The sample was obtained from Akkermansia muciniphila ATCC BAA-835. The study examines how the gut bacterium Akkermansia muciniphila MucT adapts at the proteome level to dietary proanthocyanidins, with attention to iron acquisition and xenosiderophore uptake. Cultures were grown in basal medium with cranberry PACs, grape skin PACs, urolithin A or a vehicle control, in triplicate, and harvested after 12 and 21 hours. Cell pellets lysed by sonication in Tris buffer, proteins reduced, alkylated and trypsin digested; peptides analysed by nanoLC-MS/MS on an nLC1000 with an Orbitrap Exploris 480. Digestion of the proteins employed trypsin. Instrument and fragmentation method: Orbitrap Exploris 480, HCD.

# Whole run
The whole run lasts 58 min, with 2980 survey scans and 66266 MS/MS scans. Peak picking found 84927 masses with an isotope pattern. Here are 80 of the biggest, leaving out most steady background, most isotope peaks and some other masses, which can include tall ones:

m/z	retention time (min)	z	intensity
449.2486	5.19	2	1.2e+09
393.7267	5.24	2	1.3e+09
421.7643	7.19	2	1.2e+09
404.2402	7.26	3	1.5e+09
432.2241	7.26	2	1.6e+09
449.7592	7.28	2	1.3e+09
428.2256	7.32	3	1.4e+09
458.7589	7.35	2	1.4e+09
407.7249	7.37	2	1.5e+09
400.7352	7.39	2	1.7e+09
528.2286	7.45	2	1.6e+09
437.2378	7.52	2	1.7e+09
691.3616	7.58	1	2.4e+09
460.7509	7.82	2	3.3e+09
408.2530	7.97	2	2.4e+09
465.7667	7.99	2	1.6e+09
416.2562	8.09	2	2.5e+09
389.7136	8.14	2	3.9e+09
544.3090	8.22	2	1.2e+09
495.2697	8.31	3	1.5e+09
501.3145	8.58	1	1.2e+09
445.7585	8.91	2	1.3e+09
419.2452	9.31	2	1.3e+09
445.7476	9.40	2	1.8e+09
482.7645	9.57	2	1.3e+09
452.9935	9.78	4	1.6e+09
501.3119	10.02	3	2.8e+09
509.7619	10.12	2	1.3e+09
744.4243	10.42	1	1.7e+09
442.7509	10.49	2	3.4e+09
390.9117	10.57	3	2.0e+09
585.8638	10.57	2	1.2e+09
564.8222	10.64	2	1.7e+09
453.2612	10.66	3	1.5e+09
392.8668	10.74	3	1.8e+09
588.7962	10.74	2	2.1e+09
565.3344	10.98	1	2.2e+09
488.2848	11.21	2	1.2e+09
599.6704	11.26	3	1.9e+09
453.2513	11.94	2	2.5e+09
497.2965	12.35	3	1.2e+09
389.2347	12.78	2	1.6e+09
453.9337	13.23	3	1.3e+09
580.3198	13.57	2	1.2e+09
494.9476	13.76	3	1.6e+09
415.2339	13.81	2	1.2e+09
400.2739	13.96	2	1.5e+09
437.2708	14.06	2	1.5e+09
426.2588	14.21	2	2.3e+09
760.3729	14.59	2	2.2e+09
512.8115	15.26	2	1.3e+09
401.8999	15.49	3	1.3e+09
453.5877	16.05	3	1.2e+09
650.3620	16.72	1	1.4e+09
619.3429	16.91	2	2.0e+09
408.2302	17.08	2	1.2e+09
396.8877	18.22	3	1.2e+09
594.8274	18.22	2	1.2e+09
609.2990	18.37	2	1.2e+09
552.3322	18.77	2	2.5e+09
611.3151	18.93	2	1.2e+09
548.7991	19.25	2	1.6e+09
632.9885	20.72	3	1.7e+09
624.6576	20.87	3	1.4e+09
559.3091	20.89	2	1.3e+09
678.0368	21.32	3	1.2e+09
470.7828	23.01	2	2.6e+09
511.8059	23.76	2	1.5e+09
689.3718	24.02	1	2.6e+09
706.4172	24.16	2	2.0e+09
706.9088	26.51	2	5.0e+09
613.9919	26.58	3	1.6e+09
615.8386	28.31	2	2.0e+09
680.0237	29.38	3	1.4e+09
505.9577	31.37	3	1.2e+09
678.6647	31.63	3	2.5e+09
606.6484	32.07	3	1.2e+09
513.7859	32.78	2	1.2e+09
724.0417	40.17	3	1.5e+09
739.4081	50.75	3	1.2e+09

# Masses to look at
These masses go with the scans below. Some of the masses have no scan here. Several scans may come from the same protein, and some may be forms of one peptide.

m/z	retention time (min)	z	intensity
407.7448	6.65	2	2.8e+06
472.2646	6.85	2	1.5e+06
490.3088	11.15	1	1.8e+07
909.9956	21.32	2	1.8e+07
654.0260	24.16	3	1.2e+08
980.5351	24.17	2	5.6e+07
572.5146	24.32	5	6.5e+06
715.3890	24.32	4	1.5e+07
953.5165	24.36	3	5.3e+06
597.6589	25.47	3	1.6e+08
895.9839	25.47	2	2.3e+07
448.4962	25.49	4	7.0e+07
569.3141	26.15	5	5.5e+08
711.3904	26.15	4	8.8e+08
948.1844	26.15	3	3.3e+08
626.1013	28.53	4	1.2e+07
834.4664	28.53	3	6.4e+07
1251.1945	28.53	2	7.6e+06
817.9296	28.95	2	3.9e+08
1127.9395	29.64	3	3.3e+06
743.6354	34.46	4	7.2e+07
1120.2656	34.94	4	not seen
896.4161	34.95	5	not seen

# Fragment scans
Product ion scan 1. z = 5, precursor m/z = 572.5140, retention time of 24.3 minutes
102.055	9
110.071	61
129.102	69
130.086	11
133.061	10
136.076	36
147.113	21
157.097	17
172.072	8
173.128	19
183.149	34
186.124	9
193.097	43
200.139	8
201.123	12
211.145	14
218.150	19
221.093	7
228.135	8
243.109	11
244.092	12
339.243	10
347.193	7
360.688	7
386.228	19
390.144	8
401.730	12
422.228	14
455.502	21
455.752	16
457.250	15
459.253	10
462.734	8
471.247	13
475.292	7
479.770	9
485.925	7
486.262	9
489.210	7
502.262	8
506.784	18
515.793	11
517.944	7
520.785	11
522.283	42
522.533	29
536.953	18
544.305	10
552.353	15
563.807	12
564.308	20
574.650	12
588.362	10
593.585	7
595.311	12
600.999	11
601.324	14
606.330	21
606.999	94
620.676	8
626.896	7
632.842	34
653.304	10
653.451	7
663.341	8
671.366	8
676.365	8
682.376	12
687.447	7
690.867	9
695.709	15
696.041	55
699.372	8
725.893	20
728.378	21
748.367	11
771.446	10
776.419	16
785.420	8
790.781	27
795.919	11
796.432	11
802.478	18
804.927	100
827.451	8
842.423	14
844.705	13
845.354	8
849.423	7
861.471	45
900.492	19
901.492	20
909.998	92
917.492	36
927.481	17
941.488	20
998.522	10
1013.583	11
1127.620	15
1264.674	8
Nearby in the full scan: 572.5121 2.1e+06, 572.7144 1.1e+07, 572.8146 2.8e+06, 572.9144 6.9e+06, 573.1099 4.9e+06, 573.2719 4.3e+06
Match: VGNAM[Oxidation]PLKNVPLGTSVHNIEIRPGSGGK [high, 99%]
From: Large ribosomal subunit protein uL2 (rplB, B2UMT7)
Annotated peaks: y16^2 (804.927) | y18^3 (606.999) | y18^2 (909.998) | a2 (129.102) | immonium H (110.071) | y17^2 (861.471) | y12^2 (632.842) | int(PL-28) (183.149) | y23^3 (790.781) | y1 (147.113) | y11^2 (564.308) | y26^3 (901.492) | b9 (941.488) | y14^2 (725.893) | y9 (900.492) | y8^2 (386.228) | y16^3 (536.953) | b2 (157.097) | y15^2 (776.419) | int(PLKNV) (552.353) | y11 (1127.620) | int(PL) (211.145) | y12^3 (422.228) | b9^2 (471.247) | y17^3 (574.650) | y13^2 (682.376) | y1-17 (130.086) | y16-18^2 (795.919) | b10^2 (520.785) | int(GNA) (243.109) | y10 (1013.583) | y8 (771.446) | y2-18 (186.124) | immonium E (102.055) | y6 (502.262) | b9-17^2 (462.734) | int(GNAM[Oxidation]) (390.144) | b8 (827.451) | int(GN) (172.072) | y12 (1264.674) | b5 (489.210) | y15^3 (517.944)
Likely interfering peptide: GGIDDVLKEAK/2 at m/z 572.81, with y2 (218.150) | b3 (228.135) | y3 (347.193) | y8 (917.492) | b9 (927.481) | b10 (998.522)

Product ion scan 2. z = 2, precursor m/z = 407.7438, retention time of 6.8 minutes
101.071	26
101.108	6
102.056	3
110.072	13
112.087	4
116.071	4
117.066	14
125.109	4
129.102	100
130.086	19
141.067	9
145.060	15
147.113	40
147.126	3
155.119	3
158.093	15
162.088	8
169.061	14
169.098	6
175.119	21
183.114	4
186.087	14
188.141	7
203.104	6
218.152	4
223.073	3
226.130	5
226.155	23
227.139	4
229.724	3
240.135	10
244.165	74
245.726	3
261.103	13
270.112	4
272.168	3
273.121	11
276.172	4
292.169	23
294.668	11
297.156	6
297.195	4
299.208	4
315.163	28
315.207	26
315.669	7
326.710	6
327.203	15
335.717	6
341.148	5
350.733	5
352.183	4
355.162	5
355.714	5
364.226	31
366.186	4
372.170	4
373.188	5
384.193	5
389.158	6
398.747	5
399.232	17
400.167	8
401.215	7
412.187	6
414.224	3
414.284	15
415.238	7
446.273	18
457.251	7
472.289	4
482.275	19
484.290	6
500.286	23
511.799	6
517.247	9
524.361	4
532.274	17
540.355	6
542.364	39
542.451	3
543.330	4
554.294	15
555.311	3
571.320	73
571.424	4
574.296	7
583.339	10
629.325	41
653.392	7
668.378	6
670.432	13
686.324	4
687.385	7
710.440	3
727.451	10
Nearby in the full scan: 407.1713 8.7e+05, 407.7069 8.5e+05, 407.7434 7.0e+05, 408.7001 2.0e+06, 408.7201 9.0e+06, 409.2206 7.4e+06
Match: SGQKVAPK [high, 99%]
From: Large ribosomal subunit protein uL2 (rplB, B2UMT7)
Annotated peaks: y1-18 (129.102) | y2 (244.165) | b6 (571.320) | y1 (147.113) | y5 (542.364) | y7^2 (364.226) | immonium Q (101.071) | y3 (315.207) | y2-18 (226.155) | b5 (500.286) | b5-18 (482.275) | y1-17 (130.086) | precursor-17^2 (399.232) | y6-17^2 (327.203) | int(GQ-28) (158.093) | b2 (145.060) | b6-17 (554.294) | int(GQ) (186.087) | a2 (117.066) | y6 (670.432) | b3 (273.121) | y7 (727.451) | y6-17 (653.392) | b4 (401.215) | y6^2 (335.717) | b7 (668.378) | int(AP) (169.098) | immonium K (101.108) | y7-17^2 (355.714) | b4-17 (384.193) | int(KVA) (299.208) | a5 (472.289) | y2-17 (227.139) | a6 (543.330) | y3-18 (297.195)

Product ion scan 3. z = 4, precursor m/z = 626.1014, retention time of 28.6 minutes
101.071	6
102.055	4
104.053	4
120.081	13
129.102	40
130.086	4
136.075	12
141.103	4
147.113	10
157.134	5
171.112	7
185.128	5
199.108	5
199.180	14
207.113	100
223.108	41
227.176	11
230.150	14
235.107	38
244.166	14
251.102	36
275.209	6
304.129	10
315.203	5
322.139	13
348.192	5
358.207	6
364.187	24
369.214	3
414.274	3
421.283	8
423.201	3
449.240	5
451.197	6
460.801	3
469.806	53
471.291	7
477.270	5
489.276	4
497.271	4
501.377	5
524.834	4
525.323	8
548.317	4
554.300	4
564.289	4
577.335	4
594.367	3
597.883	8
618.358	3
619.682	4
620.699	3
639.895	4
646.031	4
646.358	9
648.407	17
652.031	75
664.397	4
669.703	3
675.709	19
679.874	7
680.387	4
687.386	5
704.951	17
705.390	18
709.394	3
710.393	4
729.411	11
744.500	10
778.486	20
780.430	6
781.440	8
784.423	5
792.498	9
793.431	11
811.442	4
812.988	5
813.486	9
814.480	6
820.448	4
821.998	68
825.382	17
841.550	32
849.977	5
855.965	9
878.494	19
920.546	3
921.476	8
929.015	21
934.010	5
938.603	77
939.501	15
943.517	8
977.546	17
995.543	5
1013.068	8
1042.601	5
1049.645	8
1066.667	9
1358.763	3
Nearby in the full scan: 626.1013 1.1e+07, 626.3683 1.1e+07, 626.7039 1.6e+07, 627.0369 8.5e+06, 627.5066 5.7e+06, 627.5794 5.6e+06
Compared with scan 2, this peptide measures about 1686.90 Da heavier. The peaks in common include that scan's y1, y2 and y3.
Match: SYILAPTGLQVGMKVESGQKVAPK [high, 99%]
From: Large ribosomal subunit protein uL2 (rplB, B2UMT7)
Annotated peaks: y19^3 (652.031) | a2 (223.108) | y1-18 (129.102) | b2 (251.102) | b3 (364.187) | y18^2 (929.015) | y20^3 (675.709) | y17^2 (878.494) | y19^2 (977.546) | y2 (244.166) | immonium Y (136.075) | y15^2 (793.431) | y14^2 (729.411) | y1 (147.113) | y20^2 (1013.068) | y9 (943.517) | y13^2 (679.874) | y8 (814.480) | immonium Q (101.071) | y15-18^2 (784.423) | b4 (477.270) | y3 (315.203) | y10 (1042.601) | y16^2 (849.977) | b5 (548.317) | y18^3 (619.682) | y1-17 (130.086) | immonium E (102.055) | int(PTGLQ) (497.271) | y11-17^2 (577.335) | immonium M (104.053) | y13 (1358.763) | int(PTGL) (369.214) | y4 (414.274)
Likely interfering peptide: SFSFITKQPPGSVLLKK/3 at m/z 626.37, with b2 (235.107) | y2 (275.209) | b3 (322.139) | y4 (501.377) | y7 (744.500) | y8 (841.550) | y9 (938.603) | b8 (939.501) | y10 (1066.667)

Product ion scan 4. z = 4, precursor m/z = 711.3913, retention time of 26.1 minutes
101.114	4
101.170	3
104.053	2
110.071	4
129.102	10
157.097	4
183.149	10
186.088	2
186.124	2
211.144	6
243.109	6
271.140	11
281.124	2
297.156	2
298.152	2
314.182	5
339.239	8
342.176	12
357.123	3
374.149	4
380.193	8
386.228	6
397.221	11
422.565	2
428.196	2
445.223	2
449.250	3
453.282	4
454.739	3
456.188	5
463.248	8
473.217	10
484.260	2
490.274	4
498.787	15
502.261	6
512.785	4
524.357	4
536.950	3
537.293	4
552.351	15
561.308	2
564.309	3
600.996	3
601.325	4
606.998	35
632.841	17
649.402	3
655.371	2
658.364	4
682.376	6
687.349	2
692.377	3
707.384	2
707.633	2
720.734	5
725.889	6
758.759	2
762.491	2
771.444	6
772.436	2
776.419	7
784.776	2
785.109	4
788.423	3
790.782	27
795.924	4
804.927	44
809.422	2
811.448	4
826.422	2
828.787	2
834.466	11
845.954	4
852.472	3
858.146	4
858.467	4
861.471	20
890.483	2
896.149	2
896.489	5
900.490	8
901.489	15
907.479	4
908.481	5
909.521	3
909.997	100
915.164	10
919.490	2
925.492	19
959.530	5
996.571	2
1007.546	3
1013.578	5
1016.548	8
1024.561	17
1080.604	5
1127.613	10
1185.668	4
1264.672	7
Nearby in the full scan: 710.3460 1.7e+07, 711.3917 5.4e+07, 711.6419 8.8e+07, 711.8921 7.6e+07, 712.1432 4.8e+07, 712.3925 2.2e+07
Relative to scan 1, the neutral mass is about 16.00 Da lighter. Shared peaks include that scan's y14^2, y15^2, y16^2, y16^3, y17^2, y18^2, y18^3 and y23^3. Moved by the same mass, divided by the ion's charge: that scan's b5 to 473.217, b8 to 811.448, b9 to 925.492, b9^2 to 463.248, b10^2 to 512.785.
Match: VGNAMPLKNVPLGTSVHNIEIRPGSGGK [high, 99%]
From: Large ribosomal subunit protein uL2 (rplB, B2UMT7)
Annotated peaks: y18^2 (909.997) | y16^2 (804.927) | y18^3 (606.998) | y23^3 (790.782) | y17^2 (861.471) | b9 (925.492) | b10 (1024.561) | y12^2 (632.841) | int(PLKNV) (552.351) | y18-17^2 (901.489) | b4 (342.176) | y24^3 (834.466) | b8-18^2 (397.221) | b3 (271.140) | a2 (129.102) | y11 (1127.613) | y27^3 (915.164) | b5 (473.217) | int(PL-28) (183.149) | y20^2 (1016.548) | y9 (900.490) | int(PLK) (339.239) | b9^2 (463.248) | y12 (1264.672) | y15^2 (776.419) | y6 (502.261) | y14^2 (725.889) | int(GNA) (243.109) | int(PL) (211.144) | y8 (771.444) | y8^2 (386.228) | y13^2 (682.376) | b5-17 (456.188) | y10 (1013.578) | y21^3 (720.734) | y26^3 M+1 (896.489) | y19^2 (959.530) | a4 (314.182) | b9-17 (908.481) | y21^2 (1080.604) | b2 (157.097) | y23^2 (1185.668) | int(PLKN) (453.282) | int(GNAM) (374.149) | immonium H (110.071) | b8 (811.448) | b10^2 (512.785) | b17^2 (858.467) | y16-18^2 (795.924) | y25^3 (858.146) | b9-18 (907.479) | y7 (658.364) | y16^3 (536.950) | y17-18^2 (852.472) | b9-17^2 (454.739) | y11^2 (564.309) | int(PLKNVP) (649.402) | b10-17 (1007.546) | immonium M (104.053) | y2-18 (186.124) | y26^3 (896.149) | int(NA) (186.088) | a10 (996.571) | a5 (445.223) | y14^3 (484.260) | b11^2 (561.308)

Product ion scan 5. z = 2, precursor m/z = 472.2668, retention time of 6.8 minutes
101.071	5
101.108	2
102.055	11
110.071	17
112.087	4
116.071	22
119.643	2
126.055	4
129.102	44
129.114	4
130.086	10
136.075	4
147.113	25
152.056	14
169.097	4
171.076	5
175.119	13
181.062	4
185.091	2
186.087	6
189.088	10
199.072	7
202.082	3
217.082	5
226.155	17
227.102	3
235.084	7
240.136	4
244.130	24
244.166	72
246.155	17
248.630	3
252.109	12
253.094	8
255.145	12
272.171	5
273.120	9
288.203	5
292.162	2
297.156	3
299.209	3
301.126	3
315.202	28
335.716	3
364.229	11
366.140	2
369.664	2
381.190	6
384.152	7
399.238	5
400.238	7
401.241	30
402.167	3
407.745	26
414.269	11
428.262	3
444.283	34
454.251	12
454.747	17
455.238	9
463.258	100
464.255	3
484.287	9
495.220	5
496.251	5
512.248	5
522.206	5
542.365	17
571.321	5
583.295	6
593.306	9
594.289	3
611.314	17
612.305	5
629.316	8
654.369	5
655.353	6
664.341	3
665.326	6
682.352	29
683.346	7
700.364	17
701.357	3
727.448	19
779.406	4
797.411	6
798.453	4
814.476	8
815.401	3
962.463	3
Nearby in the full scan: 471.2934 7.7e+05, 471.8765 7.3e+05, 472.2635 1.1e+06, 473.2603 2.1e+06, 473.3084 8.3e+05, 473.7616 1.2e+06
Against scan 2, the neutral mass is about 129.05 Da heavier. Shared peaks include that scan's y1, y2, y3, y5, y6^2, y7 and y7^2. Shifted by that mass: that scan's b3 to 402.167 (b4 here), b6 to 700.364 (b7 here), b7 to 797.411 (b8 here).
Match: ESGQKVAPK [high, 99%]
From: Large ribosomal subunit protein uL2 (rplB, B2UMT7)
Annotated peaks: precursor-18^2 (463.258) | y2 (244.166) | y1-18 (129.102) | b7-18 (682.352) | y3 (315.202) | y8^2 (407.745) | y1 (147.113) | y7 (727.448) | y5 (542.365) | b7 (700.364) | b6-18 (611.314) | y2-18 (226.155) | y7^2 (364.229) | a1 (102.055) | y4 (414.269) | y1-17 (130.086) | a2 (189.088) | int(SGQ) (273.120) | y8 (814.476) | b6 (629.316) | b4-18 (384.152) | b2-18 (199.072) | b7-17 (683.346) | b8 (797.411) | int(GQ) (186.087) | b5-18 (512.248) | b6-17 (612.305) | b2 (217.082) | immonium Q (101.071) | b8-18 (779.406) | int(AP) (169.097) | y6^2 (335.716) | b4 (402.167) | int(KVA) (299.209) | immonium K (101.108)

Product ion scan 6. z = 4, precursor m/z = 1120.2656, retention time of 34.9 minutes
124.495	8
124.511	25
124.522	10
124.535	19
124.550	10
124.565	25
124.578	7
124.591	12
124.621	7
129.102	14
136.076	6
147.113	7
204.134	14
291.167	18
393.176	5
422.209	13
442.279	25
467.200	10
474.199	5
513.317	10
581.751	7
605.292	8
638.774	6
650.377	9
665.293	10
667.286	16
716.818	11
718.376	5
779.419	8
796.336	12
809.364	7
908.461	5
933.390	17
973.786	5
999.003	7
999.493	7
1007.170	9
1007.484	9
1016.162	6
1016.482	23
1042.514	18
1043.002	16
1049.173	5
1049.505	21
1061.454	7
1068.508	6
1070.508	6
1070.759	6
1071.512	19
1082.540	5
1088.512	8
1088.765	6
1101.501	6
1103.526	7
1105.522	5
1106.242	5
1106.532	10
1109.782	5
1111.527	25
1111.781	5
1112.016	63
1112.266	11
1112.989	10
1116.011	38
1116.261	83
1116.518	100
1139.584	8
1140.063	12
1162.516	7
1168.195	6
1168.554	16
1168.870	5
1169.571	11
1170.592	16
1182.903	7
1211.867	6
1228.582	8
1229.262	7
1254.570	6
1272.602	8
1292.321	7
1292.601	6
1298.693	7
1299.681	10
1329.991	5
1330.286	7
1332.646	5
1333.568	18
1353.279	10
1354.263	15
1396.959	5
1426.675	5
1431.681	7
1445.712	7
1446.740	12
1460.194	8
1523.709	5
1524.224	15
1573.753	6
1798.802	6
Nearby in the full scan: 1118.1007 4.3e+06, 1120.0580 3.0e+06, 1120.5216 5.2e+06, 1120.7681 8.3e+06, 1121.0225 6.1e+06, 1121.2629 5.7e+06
Match: EAGYALIKMPSGEIRRFNEDCYCTIGQVGNTQHMNEMSGK [fairly high, 90%]
From: Large ribosomal subunit protein uL2 (rplB, B2UMT7)
Annotated peaks: precursor-17^4 M+2 (1116.518) | precursor-17^4 M+1 (1116.261) | precursor-17^4 (1116.011) | y3 (291.167) | y12 (1333.568) | y8 (933.390) | y12^2 (667.286) | y1-18 (129.102) | y2 (204.134) | y4 (422.209) | y7 (796.336) | y13^2 (716.818) | y36^3 (1353.279) | y6 (665.293) | y8^2 (467.200) | b6 (605.292) | b20^2 (1139.584) | b22^2 (1272.602) | y15^2 (809.364) | y1 (147.113) | y10^2 (581.751) | y9 (1061.454) | y10 (1162.516) | y11^2 (638.774) | immonium Y (136.076) | b27^3 (1016.162) | b27^2 (1523.709) | b28^3 (1049.173) | b7 (718.376) | y38^3 (1426.675) | b5-18 (474.199)
Likely interfering peptide: GVSGFNTMFKVYEEHAPLGR/2 at m/z 1120.05, with y4 (442.279) | y5 (513.317) | y6 (650.377) | y7 (779.419) | y8 (908.461) | y10 (1170.592) | y11 (1298.693)

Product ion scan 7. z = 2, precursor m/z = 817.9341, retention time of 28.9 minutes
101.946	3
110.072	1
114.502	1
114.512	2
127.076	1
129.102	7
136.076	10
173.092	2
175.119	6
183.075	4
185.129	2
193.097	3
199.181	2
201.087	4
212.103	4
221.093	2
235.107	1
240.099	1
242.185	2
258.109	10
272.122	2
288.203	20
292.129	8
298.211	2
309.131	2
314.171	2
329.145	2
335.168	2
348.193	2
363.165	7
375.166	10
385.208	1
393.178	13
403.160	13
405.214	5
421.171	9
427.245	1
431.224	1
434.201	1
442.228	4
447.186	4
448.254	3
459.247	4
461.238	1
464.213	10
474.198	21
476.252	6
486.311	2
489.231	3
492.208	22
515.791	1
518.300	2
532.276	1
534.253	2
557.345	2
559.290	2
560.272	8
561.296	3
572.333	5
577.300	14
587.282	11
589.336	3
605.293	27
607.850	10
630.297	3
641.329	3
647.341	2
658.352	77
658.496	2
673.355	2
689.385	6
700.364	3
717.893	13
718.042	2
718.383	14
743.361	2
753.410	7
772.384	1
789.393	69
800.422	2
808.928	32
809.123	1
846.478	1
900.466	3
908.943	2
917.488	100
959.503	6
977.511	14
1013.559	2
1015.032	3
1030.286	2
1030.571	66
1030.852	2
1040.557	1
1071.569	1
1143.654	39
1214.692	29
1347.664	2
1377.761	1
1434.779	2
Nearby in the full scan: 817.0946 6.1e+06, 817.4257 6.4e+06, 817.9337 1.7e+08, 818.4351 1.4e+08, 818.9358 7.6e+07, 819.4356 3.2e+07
Match: EAGYALIKMPSGEIR [high, 99%]
From: Large ribosomal subunit protein uL2 (rplB, B2UMT7)
Annotated peaks: y8 (917.488) | y6 (658.352) | y7 (789.393) | y9 (1030.571) | y10 (1143.654) | precursor-18^2 (808.928) | y11 (1214.692) | b6 (605.293) | b5 (492.208) | b5-18 (474.198) | y2 (288.203) | b9 (977.511) | a6 (577.300) | b7 (718.383) | b4-18 (403.160) | y13^2 (717.893) | a4 (393.178) | b6-18 (587.282) | y11^2 (607.850) | b3 (258.109) | immonium Y (136.076) | a5 (464.213) | b4 (421.171) | int(AGY) (292.129) | y14^2 (753.410) | int(AGYA) (363.165) | b9-18 (959.503) | y1 (175.119) | y12^2 (689.385) | y10^2 (572.333) | int(GYAL) (405.214) | b2-18 (183.075) | y8^2 (459.247) | b2 (201.087) | b7-18 (700.364) | y8-17 (900.466) | int(GY-28) (193.097) | y5 (561.296) | y6-17 (641.329) | b13 (1347.664) | y13 (1434.779) | int(AL) (185.129) | int(YAL) (348.193) | a2 (173.092) | int(IK) (242.185) | int(GY) (221.093) | int(LIKM) (486.311) | int(ALI) (298.211) | y9^2 (515.791) | b3-18 (240.099) | int(YA) (235.107) | b8 (846.478) | y12 (1377.761)

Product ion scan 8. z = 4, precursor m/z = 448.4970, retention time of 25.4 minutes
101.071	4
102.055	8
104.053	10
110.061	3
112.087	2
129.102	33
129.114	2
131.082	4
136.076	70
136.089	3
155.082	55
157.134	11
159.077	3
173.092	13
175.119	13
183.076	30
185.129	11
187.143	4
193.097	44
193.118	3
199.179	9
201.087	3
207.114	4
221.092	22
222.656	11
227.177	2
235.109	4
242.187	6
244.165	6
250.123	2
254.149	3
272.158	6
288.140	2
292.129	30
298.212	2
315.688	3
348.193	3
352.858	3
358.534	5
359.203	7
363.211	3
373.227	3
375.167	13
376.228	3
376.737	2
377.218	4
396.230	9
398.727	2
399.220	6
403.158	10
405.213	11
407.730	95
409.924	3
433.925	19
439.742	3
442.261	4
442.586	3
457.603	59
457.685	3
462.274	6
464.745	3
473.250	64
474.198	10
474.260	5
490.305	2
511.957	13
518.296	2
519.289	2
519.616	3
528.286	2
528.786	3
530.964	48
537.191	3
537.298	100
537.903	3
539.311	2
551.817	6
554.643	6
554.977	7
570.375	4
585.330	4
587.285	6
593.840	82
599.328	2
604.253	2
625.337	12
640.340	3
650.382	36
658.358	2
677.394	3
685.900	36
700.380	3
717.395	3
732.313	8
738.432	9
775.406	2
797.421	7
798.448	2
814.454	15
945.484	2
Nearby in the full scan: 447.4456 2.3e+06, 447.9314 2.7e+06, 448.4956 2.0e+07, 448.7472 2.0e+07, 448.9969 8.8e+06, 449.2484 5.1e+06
Compared with scan 7, the neutral mass is about 156.11 Da heavier. The peaks in common include scan 7's b2 and y1. Shifted by that mass, divided by the ion's charge: scan 7's y5 to 717.395 (y6 here), y6 to 814.454 (y7 here), y7 to 945.484 (y8 here), y8^2 to 537.298 (y9^2 here), y9^2 to 593.840 (y10^2 here).
Match: EAGYALIKMPSGEIRR [high, 99%]
From: Large ribosomal subunit protein uL2 (rplB, B2UMT7)
Annotated peaks: y9^2 (537.298) | y7^2 (407.730) | y10^2 (593.840) | immonium Y (136.076) | y8^2 (473.250) | y12^3 (457.603) | y14^3 (530.964) | int(GY-28) (193.097) | y12^2 (685.900) | y11^2 (650.382) | b2-18 (183.076) | int(AGY) (292.129) | int(GY) (221.092) | y11^3 (433.925) | y7 (814.454) | a2 (173.092) | y1 (175.119) | y13^3 (511.957) | int(AL-28) (157.134) | int(AL) (185.129) | int(GYAL) (405.213) | y3^2 (222.656) | b5-18 (474.198) | immonium M (104.053) | b4-18 (403.158) | y10^3 (396.230) | int(LI-28) (199.179) | a1 (102.055) | y6^2 (359.203) | y7-17 (797.421) | y15^3 M+1 (554.977) | y7-17^2 (399.220) | int(IK) (242.187) | b6-18 (587.285) | y7^3 (272.158) | y15^3 (554.643) | y9^3 (358.534) | int(YA-28) (207.114) | y10-17^2 (585.330) | int(YA) (235.109) | y12-17^2 (677.394) | y6 (717.395) | int(IKM) (373.227) | b2 (201.087) | int(PSGEIR) (640.340) | b10-18^2 (528.786) | y5^2 (315.688) | int(YAL) (348.193) | int(ALI) (298.212) | int(LI) (227.177) | immonium R-17 (112.087) | immonium R (129.114) | y8 (945.484) | y7-18^2 (398.727)

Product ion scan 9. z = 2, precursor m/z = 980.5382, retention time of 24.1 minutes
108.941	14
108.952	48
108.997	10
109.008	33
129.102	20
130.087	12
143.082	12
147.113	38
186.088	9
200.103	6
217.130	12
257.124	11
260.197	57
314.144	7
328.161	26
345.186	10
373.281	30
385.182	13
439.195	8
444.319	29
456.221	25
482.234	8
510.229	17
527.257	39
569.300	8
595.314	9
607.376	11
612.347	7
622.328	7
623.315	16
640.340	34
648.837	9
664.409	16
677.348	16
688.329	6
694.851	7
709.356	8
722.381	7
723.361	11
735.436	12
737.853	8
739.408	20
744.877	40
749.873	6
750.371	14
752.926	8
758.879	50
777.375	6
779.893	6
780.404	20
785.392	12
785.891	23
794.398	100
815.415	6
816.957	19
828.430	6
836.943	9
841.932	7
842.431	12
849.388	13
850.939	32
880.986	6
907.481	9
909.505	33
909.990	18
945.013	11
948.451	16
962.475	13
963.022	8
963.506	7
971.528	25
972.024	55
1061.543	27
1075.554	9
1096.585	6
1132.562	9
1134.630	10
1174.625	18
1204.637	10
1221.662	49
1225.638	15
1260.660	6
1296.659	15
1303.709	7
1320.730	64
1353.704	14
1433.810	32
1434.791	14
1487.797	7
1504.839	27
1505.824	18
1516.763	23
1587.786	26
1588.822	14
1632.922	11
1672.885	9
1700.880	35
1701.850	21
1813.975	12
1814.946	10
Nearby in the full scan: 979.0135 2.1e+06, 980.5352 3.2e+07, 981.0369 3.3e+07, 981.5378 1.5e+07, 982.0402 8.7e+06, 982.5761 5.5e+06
Match: AAGQQAIVSNREAGYALIK [high, 99%]
From: Large ribosomal subunit protein uL2 (rplB, B2UMT7)
Annotated peaks: b16^2 (794.398) | y12 (1320.730) | y2 (260.197) | precursor-17^2 (972.024) | b15^2 (758.879) | y11 (1221.662) | b6 (527.257) | y1 (147.113) | b17 (1700.880) | b7 (640.340) | y17^2 (909.505) | y13 (1433.810) | b17^2 (850.939) | y3 (373.281) | y4 (444.319) | y14 (1504.839) | b4 (328.161) | b16 (1587.786) | precursor-18^2 (971.528) | b5 (456.221) | b16-17^2 (785.891) | b15 (1516.763) | y1-18 (129.102) | b8 (739.408) | y15^2 (816.957) | b6-17 (510.229) | y6 (664.409) | b7-17 (623.315) | b14^2 (677.348) | b13 (1296.659) | b12 (1225.638) | b14 (1353.704) | b15-17^2 (750.371) | int(AGQQ) (385.182) | y1-17 (130.087) | b16-18^2 (785.392) | b2 (143.082) | y7 (735.436) | b18 (1813.975) | b17-17^2 (842.431) | y15 (1632.922) | y18^2 (945.013) | y5 (607.376) | int(QQ) (257.124) | y10 (1134.630) | y11-17 (1204.637) | b18^2 (907.481) | b13^2 (648.837) | a17 (1672.885) | int(GQ) (186.088) | b5-17 (439.195) | y14^2 (752.926) | b17-18^2 (841.932) | b8-17 (722.381) | y12-17 (1303.709) | a7 (612.347) | int(GQQ) (314.144) | b7-18 (622.328) | b11 (1096.585) | y16^2 (880.986) | b3 (200.103) | b15-18^2 (749.873)

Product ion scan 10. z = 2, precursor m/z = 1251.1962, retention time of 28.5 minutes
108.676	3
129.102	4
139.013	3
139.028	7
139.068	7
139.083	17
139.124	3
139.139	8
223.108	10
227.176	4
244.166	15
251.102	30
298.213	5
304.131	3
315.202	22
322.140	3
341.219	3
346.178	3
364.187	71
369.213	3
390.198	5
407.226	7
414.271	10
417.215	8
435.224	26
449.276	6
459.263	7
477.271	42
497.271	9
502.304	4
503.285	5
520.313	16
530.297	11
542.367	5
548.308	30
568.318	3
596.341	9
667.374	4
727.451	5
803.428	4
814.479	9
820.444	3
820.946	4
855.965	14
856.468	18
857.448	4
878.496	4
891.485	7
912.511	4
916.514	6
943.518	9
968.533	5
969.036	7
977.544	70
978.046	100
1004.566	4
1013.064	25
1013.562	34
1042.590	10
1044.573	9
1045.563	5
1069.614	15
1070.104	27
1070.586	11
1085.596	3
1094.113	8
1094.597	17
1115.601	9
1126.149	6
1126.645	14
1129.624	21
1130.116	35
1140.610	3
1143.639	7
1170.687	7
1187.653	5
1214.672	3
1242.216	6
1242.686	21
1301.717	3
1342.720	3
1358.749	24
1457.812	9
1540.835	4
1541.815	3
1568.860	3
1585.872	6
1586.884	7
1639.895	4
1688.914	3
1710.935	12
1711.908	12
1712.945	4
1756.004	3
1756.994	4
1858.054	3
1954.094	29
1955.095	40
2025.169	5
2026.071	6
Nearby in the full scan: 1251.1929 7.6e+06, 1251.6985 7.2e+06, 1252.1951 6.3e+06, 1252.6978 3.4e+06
Same neutral mass as scan 3, in a different charge state and at about the same time. The peaks in common include that scan's y4, y8, y9, y10, y13, y17^2, y19^2 and y20^2.
Match: SYILAPTGLQVGMKVESGQKVAPK [high, 99%]
From: Large ribosomal subunit protein uL2 (rplB, B2UMT7)
Annotated peaks: y19^2 M+1 (978.046) | b3 (364.187) | y19^2 (977.544) | b4 (477.271) | y19 M+1 (1955.095) | b22^2 M+1 (1130.116) | y20^2 M+1 (1013.562) | b2 (251.102) | b5 (548.308) | y19 (1954.094) | y20^2 (1013.064) | y13 (1358.749) | y3 (315.202) | precursor-17^2 (1242.686) | b22^2 (1129.624) | a5 (520.313) | y21^2 (1069.614) | y2 (244.166) | y22^2 M+1 (1126.645) | b5-18 (530.297) | y10 (1042.590) | y4 (414.271) | a2 (223.108) | int(PTGLQV) (596.341) | y14 (1457.812) | b10 (1044.573) | y9 (943.518) | y8 (814.479) | int(PTGLQ) (497.271) | y15 M+1 (1586.884) | y19-17^2 (969.036) | b11 (1143.639) | b4-18 (459.263) | y11 (1170.687) | y15 (1585.872) | y22^2 (1126.149) | a4 (449.276) | b9 (916.514) | y5 (542.367) | int(ILA) (298.213) | y7 (727.451) | y19-18^2 (968.533) | int(IL) (227.176) | y1-18 (129.102) | y17^2 (878.496) | b8 (803.428) | y12 (1301.717) | int(PTGL) (369.213) | b3-18 (346.178) | int(LQV) (341.219) | y15-17 (1568.860)

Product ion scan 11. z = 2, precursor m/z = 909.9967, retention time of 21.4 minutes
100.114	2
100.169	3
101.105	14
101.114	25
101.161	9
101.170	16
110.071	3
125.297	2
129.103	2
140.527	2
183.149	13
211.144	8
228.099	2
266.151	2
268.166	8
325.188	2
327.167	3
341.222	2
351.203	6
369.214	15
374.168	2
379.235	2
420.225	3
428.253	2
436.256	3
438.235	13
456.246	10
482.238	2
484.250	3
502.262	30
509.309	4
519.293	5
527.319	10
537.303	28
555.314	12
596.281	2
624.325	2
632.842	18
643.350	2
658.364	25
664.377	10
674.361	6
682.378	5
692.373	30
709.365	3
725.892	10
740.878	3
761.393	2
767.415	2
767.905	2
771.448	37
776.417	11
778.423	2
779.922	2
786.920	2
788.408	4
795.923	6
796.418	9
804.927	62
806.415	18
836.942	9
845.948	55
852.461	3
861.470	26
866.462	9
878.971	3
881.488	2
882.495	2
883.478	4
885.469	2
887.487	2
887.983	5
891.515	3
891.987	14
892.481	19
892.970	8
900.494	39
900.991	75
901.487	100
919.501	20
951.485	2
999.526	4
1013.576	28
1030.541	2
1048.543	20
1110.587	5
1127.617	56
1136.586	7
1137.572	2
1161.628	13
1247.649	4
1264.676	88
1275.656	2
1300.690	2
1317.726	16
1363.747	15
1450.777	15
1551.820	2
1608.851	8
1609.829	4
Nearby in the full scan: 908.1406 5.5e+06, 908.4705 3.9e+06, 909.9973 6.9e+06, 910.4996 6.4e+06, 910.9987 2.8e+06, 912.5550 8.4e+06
Relative to scan 4, this peptide measures about 1023.56 Da lighter. Recurring here: scan 4's y11, y12, y12^2, y13^2, y14^2, y15^2, y16^2 and y17^2.
Match: PLGTSVHNIEIRPGSGGK [high, 99%]
From: Large ribosomal subunit protein uL2 (rplB, B2UMT7)
Annotated peaks: precursor-17^2 (901.487) | y12 (1264.676) | precursor-18^2 (900.991) | y16^2 (804.927) | y11 (1127.617) | y9 (900.494) | y8 (771.448) | b7 (692.373) | y6 (502.262) | y10 (1013.576) | b6-18 (537.303) | y17^2 (861.470) | y7 (658.364) | b9 (919.501) | b10 (1048.543) | y12^2 (632.842) | b8 (806.415) | b12 (1317.726) | y13 (1363.747) | y14 (1450.777) | b4 (369.214) | a2 (183.149) | b11 (1161.628) | b5-18 (438.235) | b6 (555.314) | y15^2 (776.417) | b5 (456.246) | y14^2 (725.892) | a7 (664.377) | a6 (527.319) | y16-17^2 (796.418) | b17^2 (836.942) | b3 (268.166) | b2 (211.144) | y16 (1608.851) | y16-18^2 (795.923) | b4-18 (351.203) | b7-18 (674.361) | y11-17 (1110.587) | y13^2 (682.378) | y12-17 (1247.649) | b8-18 (788.408) | immonium H (110.071) | y17-18^2 (852.461) | y6-18 (484.250) | b15^2 (779.922) | a8 (778.423) | a5 (428.253) | y1-18 (129.103) | y15 (1551.820) | b10-18 (1030.541) | y12-17^2 (624.325) | y15-18^2 (767.415) | y15-17^2 (767.905)

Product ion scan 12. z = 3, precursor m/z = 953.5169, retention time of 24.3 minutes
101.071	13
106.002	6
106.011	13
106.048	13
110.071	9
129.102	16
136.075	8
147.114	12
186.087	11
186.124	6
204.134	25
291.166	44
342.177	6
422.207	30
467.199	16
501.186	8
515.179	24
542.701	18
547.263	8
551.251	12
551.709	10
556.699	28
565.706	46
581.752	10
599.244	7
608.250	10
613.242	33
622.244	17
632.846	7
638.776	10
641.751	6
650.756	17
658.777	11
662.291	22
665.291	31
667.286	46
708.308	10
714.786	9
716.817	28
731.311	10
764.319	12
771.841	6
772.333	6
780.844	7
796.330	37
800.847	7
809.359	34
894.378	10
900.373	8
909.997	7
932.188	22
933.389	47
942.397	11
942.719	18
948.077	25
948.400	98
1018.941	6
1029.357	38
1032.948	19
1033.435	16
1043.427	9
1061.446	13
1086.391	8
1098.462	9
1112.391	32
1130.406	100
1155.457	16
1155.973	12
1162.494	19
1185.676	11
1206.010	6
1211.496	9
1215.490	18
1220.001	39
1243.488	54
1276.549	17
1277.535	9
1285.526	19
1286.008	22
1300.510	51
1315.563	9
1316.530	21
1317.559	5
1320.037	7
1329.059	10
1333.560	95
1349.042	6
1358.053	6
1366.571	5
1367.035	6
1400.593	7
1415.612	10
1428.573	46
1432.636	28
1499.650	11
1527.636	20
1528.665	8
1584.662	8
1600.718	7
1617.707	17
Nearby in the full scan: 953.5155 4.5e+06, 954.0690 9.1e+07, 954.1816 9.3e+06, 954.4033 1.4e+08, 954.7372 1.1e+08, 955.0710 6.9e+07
Same neutral mass as scan 1, at another charge and at about the same time. Shared peaks include that scan's y1, y12^2 and y18^2.
Match: VGNAM[Oxidation]PLKNVPLGTSVHNIEIRPGSGGK [low, 60%]; alternatively anything else [low, 40%]
From: Large ribosomal subunit protein uL2 (rplB, B2UMT7), if the peptide is right
Annotated peaks: y2 (204.134) | precursor-64^3 (932.188) | a2 (129.102) | y1 (147.114) | y23^2 (1185.676) | immonium H (110.071) | y12^2 (632.846) | y18^2 (909.997) | y2-18 (186.124) | b4 (342.177)

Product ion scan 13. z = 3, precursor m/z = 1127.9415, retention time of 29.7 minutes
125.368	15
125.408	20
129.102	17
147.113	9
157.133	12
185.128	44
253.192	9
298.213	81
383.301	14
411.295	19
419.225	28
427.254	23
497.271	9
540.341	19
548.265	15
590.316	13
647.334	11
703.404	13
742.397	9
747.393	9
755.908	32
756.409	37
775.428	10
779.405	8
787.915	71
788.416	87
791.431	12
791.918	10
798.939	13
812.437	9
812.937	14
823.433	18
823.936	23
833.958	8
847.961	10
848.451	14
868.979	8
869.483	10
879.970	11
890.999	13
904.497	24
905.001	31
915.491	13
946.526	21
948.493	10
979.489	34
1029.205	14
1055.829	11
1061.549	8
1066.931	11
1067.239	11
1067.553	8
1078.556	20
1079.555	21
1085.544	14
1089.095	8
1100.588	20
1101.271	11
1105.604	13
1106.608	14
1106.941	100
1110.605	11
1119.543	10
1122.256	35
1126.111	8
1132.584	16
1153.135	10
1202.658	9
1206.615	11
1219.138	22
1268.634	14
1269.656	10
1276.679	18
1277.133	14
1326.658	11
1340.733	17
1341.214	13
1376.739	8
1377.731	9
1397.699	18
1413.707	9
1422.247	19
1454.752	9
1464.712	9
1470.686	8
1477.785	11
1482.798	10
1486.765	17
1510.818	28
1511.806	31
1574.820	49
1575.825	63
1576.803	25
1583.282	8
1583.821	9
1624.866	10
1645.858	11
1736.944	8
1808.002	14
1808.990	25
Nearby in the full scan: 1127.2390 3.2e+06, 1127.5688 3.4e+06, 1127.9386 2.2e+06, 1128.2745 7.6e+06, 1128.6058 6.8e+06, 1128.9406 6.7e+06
Match: IALIEYKDGEKSYILAPTGLQVGM[Oxidation]KVESGQK [high, 99%]
From: Large ribosomal subunit protein uL2 (rplB, B2UMT7)
Annotated peaks: y15^2 M+1 (788.416) | b3 (298.213) | y15^2 (787.915) | y15 M+1 (1575.825) | y15 (1574.820) | b2 (185.128) | precursor-17^3 (1122.256) | y9 (979.489) | b16^2 M+1 (905.001) | y4 (419.225) | y15-64 (1510.818) | b16^2 (904.497) | y16^2 M+1 (823.936) | int(ALIE) (427.254) | b8 (946.526) | y10 M+1 (1079.555) | y10 (1078.556) | b4 (411.295) | b5 (540.341) | y16^2 (823.433) | y1-18 (129.102) | b10 (1132.584) | y5 (548.265) | a4 (383.301) | precursor-64^3 (1106.608) | b14^2 M+1 (812.937) | y9-64 (915.491) | b6 (703.404) | a2 (157.133) | y16-64^2 (791.431) | y16 (1645.858) | y6 (647.334) | y17^2 (879.970) | y11 (1206.615) | b15^2 M+1 (869.483) | y7 (775.428) | int(PTGLQ) (497.271) | b14^2 (812.437) | y1 (147.113) | y15-17^2 (779.405) | b15^2 (868.979) | b15 (1736.944)

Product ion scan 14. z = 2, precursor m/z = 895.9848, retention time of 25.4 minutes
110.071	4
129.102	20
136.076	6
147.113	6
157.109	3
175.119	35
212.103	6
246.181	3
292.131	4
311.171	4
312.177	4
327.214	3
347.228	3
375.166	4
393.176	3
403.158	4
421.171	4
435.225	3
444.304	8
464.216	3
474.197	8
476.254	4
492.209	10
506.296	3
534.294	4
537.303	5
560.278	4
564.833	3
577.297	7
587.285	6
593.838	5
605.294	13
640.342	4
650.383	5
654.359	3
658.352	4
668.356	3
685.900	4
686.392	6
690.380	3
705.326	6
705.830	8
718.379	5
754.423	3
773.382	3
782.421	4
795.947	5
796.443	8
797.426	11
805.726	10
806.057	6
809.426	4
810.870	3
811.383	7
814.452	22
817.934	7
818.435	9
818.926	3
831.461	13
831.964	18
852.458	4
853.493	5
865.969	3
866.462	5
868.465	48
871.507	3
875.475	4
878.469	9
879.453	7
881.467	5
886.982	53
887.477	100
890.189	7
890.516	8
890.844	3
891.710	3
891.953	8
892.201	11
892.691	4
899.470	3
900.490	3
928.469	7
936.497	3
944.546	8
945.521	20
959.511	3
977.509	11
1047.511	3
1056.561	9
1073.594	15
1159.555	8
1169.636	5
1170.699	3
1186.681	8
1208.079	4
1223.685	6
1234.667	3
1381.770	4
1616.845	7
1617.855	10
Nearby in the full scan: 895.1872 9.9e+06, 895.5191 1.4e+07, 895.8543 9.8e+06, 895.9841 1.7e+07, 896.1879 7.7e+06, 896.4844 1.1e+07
The same neutral mass as scan 8, at another charge and at about the same time. The peaks in common include scan 8's y1, y7, y9^2, y10^2, y11^2 and y12^2.
Match: EAGYALIKMPSGEIRR [high, 99%]
From: Large ribosomal subunit protein uL2 (rplB, B2UMT7)
Annotated peaks: precursor-17^2 (887.477) | precursor-18^2 (886.982) | y1 (175.119) | y7 (814.452) | y15^2 M+1 (831.964) | y9 (1073.594) | b6 (605.294) | y15^2 (831.461) | y7-17 (797.426) | b9 (977.509) | b5 (492.209) | b15 M+1 (1617.855) | b10-18 (1056.561) | y10 (1186.681) | b5-18 (474.197) | y3 (444.304) | y7-18 (796.443) | b15 (1616.845) | y8-17 (928.469) | a6 (577.297) | immonium Y (136.076) | b6-18 (587.285) | y14^2 (795.947) | y11^2 (650.383) | b7 (718.379) | y10-17 (1169.636) | y10^2 (593.838) | y9^2 (537.303) | y12^2 (685.900) | b4-18 (403.158) | int(AGY) (292.131) | b4 (421.171) | int(PSGEIR) (640.342) | a5 (464.216) | a4 (393.176) | b9-18 (959.511) | y1-18 (157.109) | a7 (690.380)

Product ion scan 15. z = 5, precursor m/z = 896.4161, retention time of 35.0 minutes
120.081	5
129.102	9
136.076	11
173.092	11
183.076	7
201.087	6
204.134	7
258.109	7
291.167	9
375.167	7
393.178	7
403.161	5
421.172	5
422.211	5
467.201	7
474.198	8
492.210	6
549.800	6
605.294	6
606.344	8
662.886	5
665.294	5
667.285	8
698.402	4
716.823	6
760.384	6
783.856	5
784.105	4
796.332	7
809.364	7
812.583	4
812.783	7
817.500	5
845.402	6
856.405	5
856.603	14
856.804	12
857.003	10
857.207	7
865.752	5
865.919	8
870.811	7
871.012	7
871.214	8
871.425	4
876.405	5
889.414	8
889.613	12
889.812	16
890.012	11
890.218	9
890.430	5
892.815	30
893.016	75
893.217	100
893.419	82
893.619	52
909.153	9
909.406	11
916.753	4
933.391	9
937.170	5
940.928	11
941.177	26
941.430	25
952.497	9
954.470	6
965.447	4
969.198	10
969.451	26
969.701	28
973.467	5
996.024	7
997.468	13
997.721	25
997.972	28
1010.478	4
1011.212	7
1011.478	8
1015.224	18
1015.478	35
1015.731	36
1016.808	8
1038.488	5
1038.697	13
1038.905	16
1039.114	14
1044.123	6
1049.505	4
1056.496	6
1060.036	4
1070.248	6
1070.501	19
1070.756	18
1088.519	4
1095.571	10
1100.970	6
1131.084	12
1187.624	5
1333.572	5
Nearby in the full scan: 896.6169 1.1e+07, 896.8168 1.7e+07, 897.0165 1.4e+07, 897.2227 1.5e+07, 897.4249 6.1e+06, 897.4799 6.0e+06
Same neutral mass as scan 6, at another charge and at about the same time. The peaks in common include that scan's y6, y7, y8, y8^2, y12, y12^2, y13^2 and y15^2.
Match: EAGYALIKMPSGEIRRFNEDCYCTIGQVGNTQHMNEMSGK [fairly high, 90%]
From: Large ribosomal subunit protein uL2 (rplB, B2UMT7)
Annotated peaks: precursor-17^5 M+1 (893.217) | precursor-17^5 M+2 (893.419) | precursor-17^5 (893.016) | precursor-17^5 M+3 (893.619) | precursor-18^5 (892.815) | y38^5 M+1 (856.603) | y38^5 M+2 (856.804) | a2 (173.092) | immonium Y (136.076) | y38^5 M+3 (857.003) | y1-18 (129.102) | y3 (291.167) | y8 (933.391) | y12^2 (667.285) | b5-18 (474.198) | b2-18 (183.076) | y2 (204.134) | a4 (393.178) | int(CTIG) (375.167) | y8^2 (467.201) | y7 (796.332) | y15^2 (809.364) | b3 (258.109) | b5 (492.210) | b2 (201.087) | y20^2 (1100.970) | b6 (605.294) | y13^2 (716.823) | y12 (1333.572) | y4 (422.211) | y38^5 (856.405) | b4-18 (403.161) | b4 (421.172) | b26^3 (973.467) | y6 (665.294) | immonium F (120.081) | b24^3 (916.753)

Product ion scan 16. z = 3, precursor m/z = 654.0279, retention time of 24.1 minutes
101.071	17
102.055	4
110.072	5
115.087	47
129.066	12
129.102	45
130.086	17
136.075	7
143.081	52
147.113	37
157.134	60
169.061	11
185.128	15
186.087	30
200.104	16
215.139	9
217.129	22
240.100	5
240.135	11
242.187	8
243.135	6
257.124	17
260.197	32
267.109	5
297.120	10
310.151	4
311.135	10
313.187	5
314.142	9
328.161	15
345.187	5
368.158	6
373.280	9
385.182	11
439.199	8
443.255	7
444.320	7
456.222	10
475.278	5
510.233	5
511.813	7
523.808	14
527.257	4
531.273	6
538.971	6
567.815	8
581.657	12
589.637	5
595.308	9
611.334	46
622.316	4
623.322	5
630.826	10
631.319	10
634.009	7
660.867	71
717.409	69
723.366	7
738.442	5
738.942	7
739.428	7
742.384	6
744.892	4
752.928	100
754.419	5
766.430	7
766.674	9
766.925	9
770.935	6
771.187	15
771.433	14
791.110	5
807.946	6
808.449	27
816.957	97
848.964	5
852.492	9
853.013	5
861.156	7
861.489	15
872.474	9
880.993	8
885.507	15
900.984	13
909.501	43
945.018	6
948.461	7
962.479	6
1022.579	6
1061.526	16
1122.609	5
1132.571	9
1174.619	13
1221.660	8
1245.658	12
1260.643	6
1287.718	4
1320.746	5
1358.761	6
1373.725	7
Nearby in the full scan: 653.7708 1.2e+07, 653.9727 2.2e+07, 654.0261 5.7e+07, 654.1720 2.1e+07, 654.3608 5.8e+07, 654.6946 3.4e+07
The same neutral mass as scan 9, in a different charge state and at about the same time. Shared peaks include scan 9's y3, y4, y11, y14^2, y15^2, y16^2, y17^2 and y18^2.
Match: AAGQQAIVSNREAGYALIK [high, 99%]
From: Large ribosomal subunit protein uL2 (rplB, B2UMT7)
Annotated peaks: y14^2 (752.928) | y15^2 (816.957) | y12^2 (660.867) | y13^2 (717.409) | int(AI-28) (157.134) | b2 (143.081) | a2 (115.087) | y11^2 (611.334) | y1-18 (129.102) | y17^2 (909.501) | y1 (147.113) | y2 (260.197) | int(GQ) (186.087) | y15-17^2 (808.449) | immonium Q (101.071) | y1-17 (130.086) | int(QQ) (257.124) | b3 (200.104) | int(AI) (185.128) | b4 (328.161) | y17-17^2 (900.984) | int(AG) (129.066) | int(AGQQ) (385.182) | b5 (456.222) | b4-17 (311.135) | y3 (373.280) | y16-17^2 (872.474) | y16^2 (880.993) | b5-17 (439.199) | y11 (1221.660) | y10^2 (567.815) | y2-18 (242.187) | immonium Y (136.075) | y4 (444.320) | y18^2 (945.018) | y15-18^2 (807.946) | int(QAI) (313.187) | b7-17 (623.322) | b6-17 (510.233) | b4-18 (310.151) | b6 (527.257) | immonium E (102.055)

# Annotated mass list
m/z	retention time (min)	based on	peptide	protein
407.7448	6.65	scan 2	SGQKVAPK	rplB
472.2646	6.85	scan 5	ESGQKVAPK	rplB
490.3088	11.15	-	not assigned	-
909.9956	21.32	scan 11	PLGTSVHNIEIRPGSGGK	rplB
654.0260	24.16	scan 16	AAGQQAIVSNREAGYALIK	rplB
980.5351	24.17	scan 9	AAGQQAIVSNREAGYALIK	rplB
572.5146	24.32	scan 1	VGNAM[Oxidation]PLKNVPLGTSVHNIEIRPGSGGK	rplB
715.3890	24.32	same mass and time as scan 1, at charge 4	VGNAM[Oxidation]PLKNVPLGTSVHNIEIRPGSGGK	rplB
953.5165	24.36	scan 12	VGNAM[Oxidation]PLKNVPLGTSVHNIEIRPGSGGK (uncertain)	rplB, if the peptide is right
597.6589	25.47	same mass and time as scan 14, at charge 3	EAGYALIKMPSGEIRR	rplB
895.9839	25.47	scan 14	EAGYALIKMPSGEIRR	rplB
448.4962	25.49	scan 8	EAGYALIKMPSGEIRR	rplB
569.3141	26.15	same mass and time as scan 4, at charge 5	VGNAMPLKNVPLGTSVHNIEIRPGSGGK	rplB
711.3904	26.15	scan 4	VGNAMPLKNVPLGTSVHNIEIRPGSGGK	rplB
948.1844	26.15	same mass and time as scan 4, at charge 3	VGNAMPLKNVPLGTSVHNIEIRPGSGGK	rplB
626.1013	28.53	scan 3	SYILAPTGLQVGMKVESGQKVAPK	rplB
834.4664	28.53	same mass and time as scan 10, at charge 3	SYILAPTGLQVGMKVESGQKVAPK	rplB
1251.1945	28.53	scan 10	SYILAPTGLQVGMKVESGQKVAPK	rplB
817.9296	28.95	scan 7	EAGYALIKMPSGEIR	rplB
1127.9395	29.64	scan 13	IALIEYKDGEKSYILAPTGLQVGM[Oxidation]KVESGQK	rplB
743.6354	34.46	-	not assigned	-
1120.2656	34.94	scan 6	EAGYALIKMPSGEIRRFNEDCYCTIGQVGNTQHMNEMSGK	rplB
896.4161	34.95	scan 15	EAGYALIKMPSGEIRRFNEDCYCTIGQVGNTQHMNEMSGK	rplB

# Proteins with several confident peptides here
- Scans 1, 2, 3, 4, 5, 6, 7, 8, 9, 10, 11, 13, 14, 15 and 16: 10 peptides of Large ribosomal subunit protein uL2 (rplB, B2UMT7). These scans cover residues 91-153 and 157-207 of its 278 residues. Scan 12 may belong here too.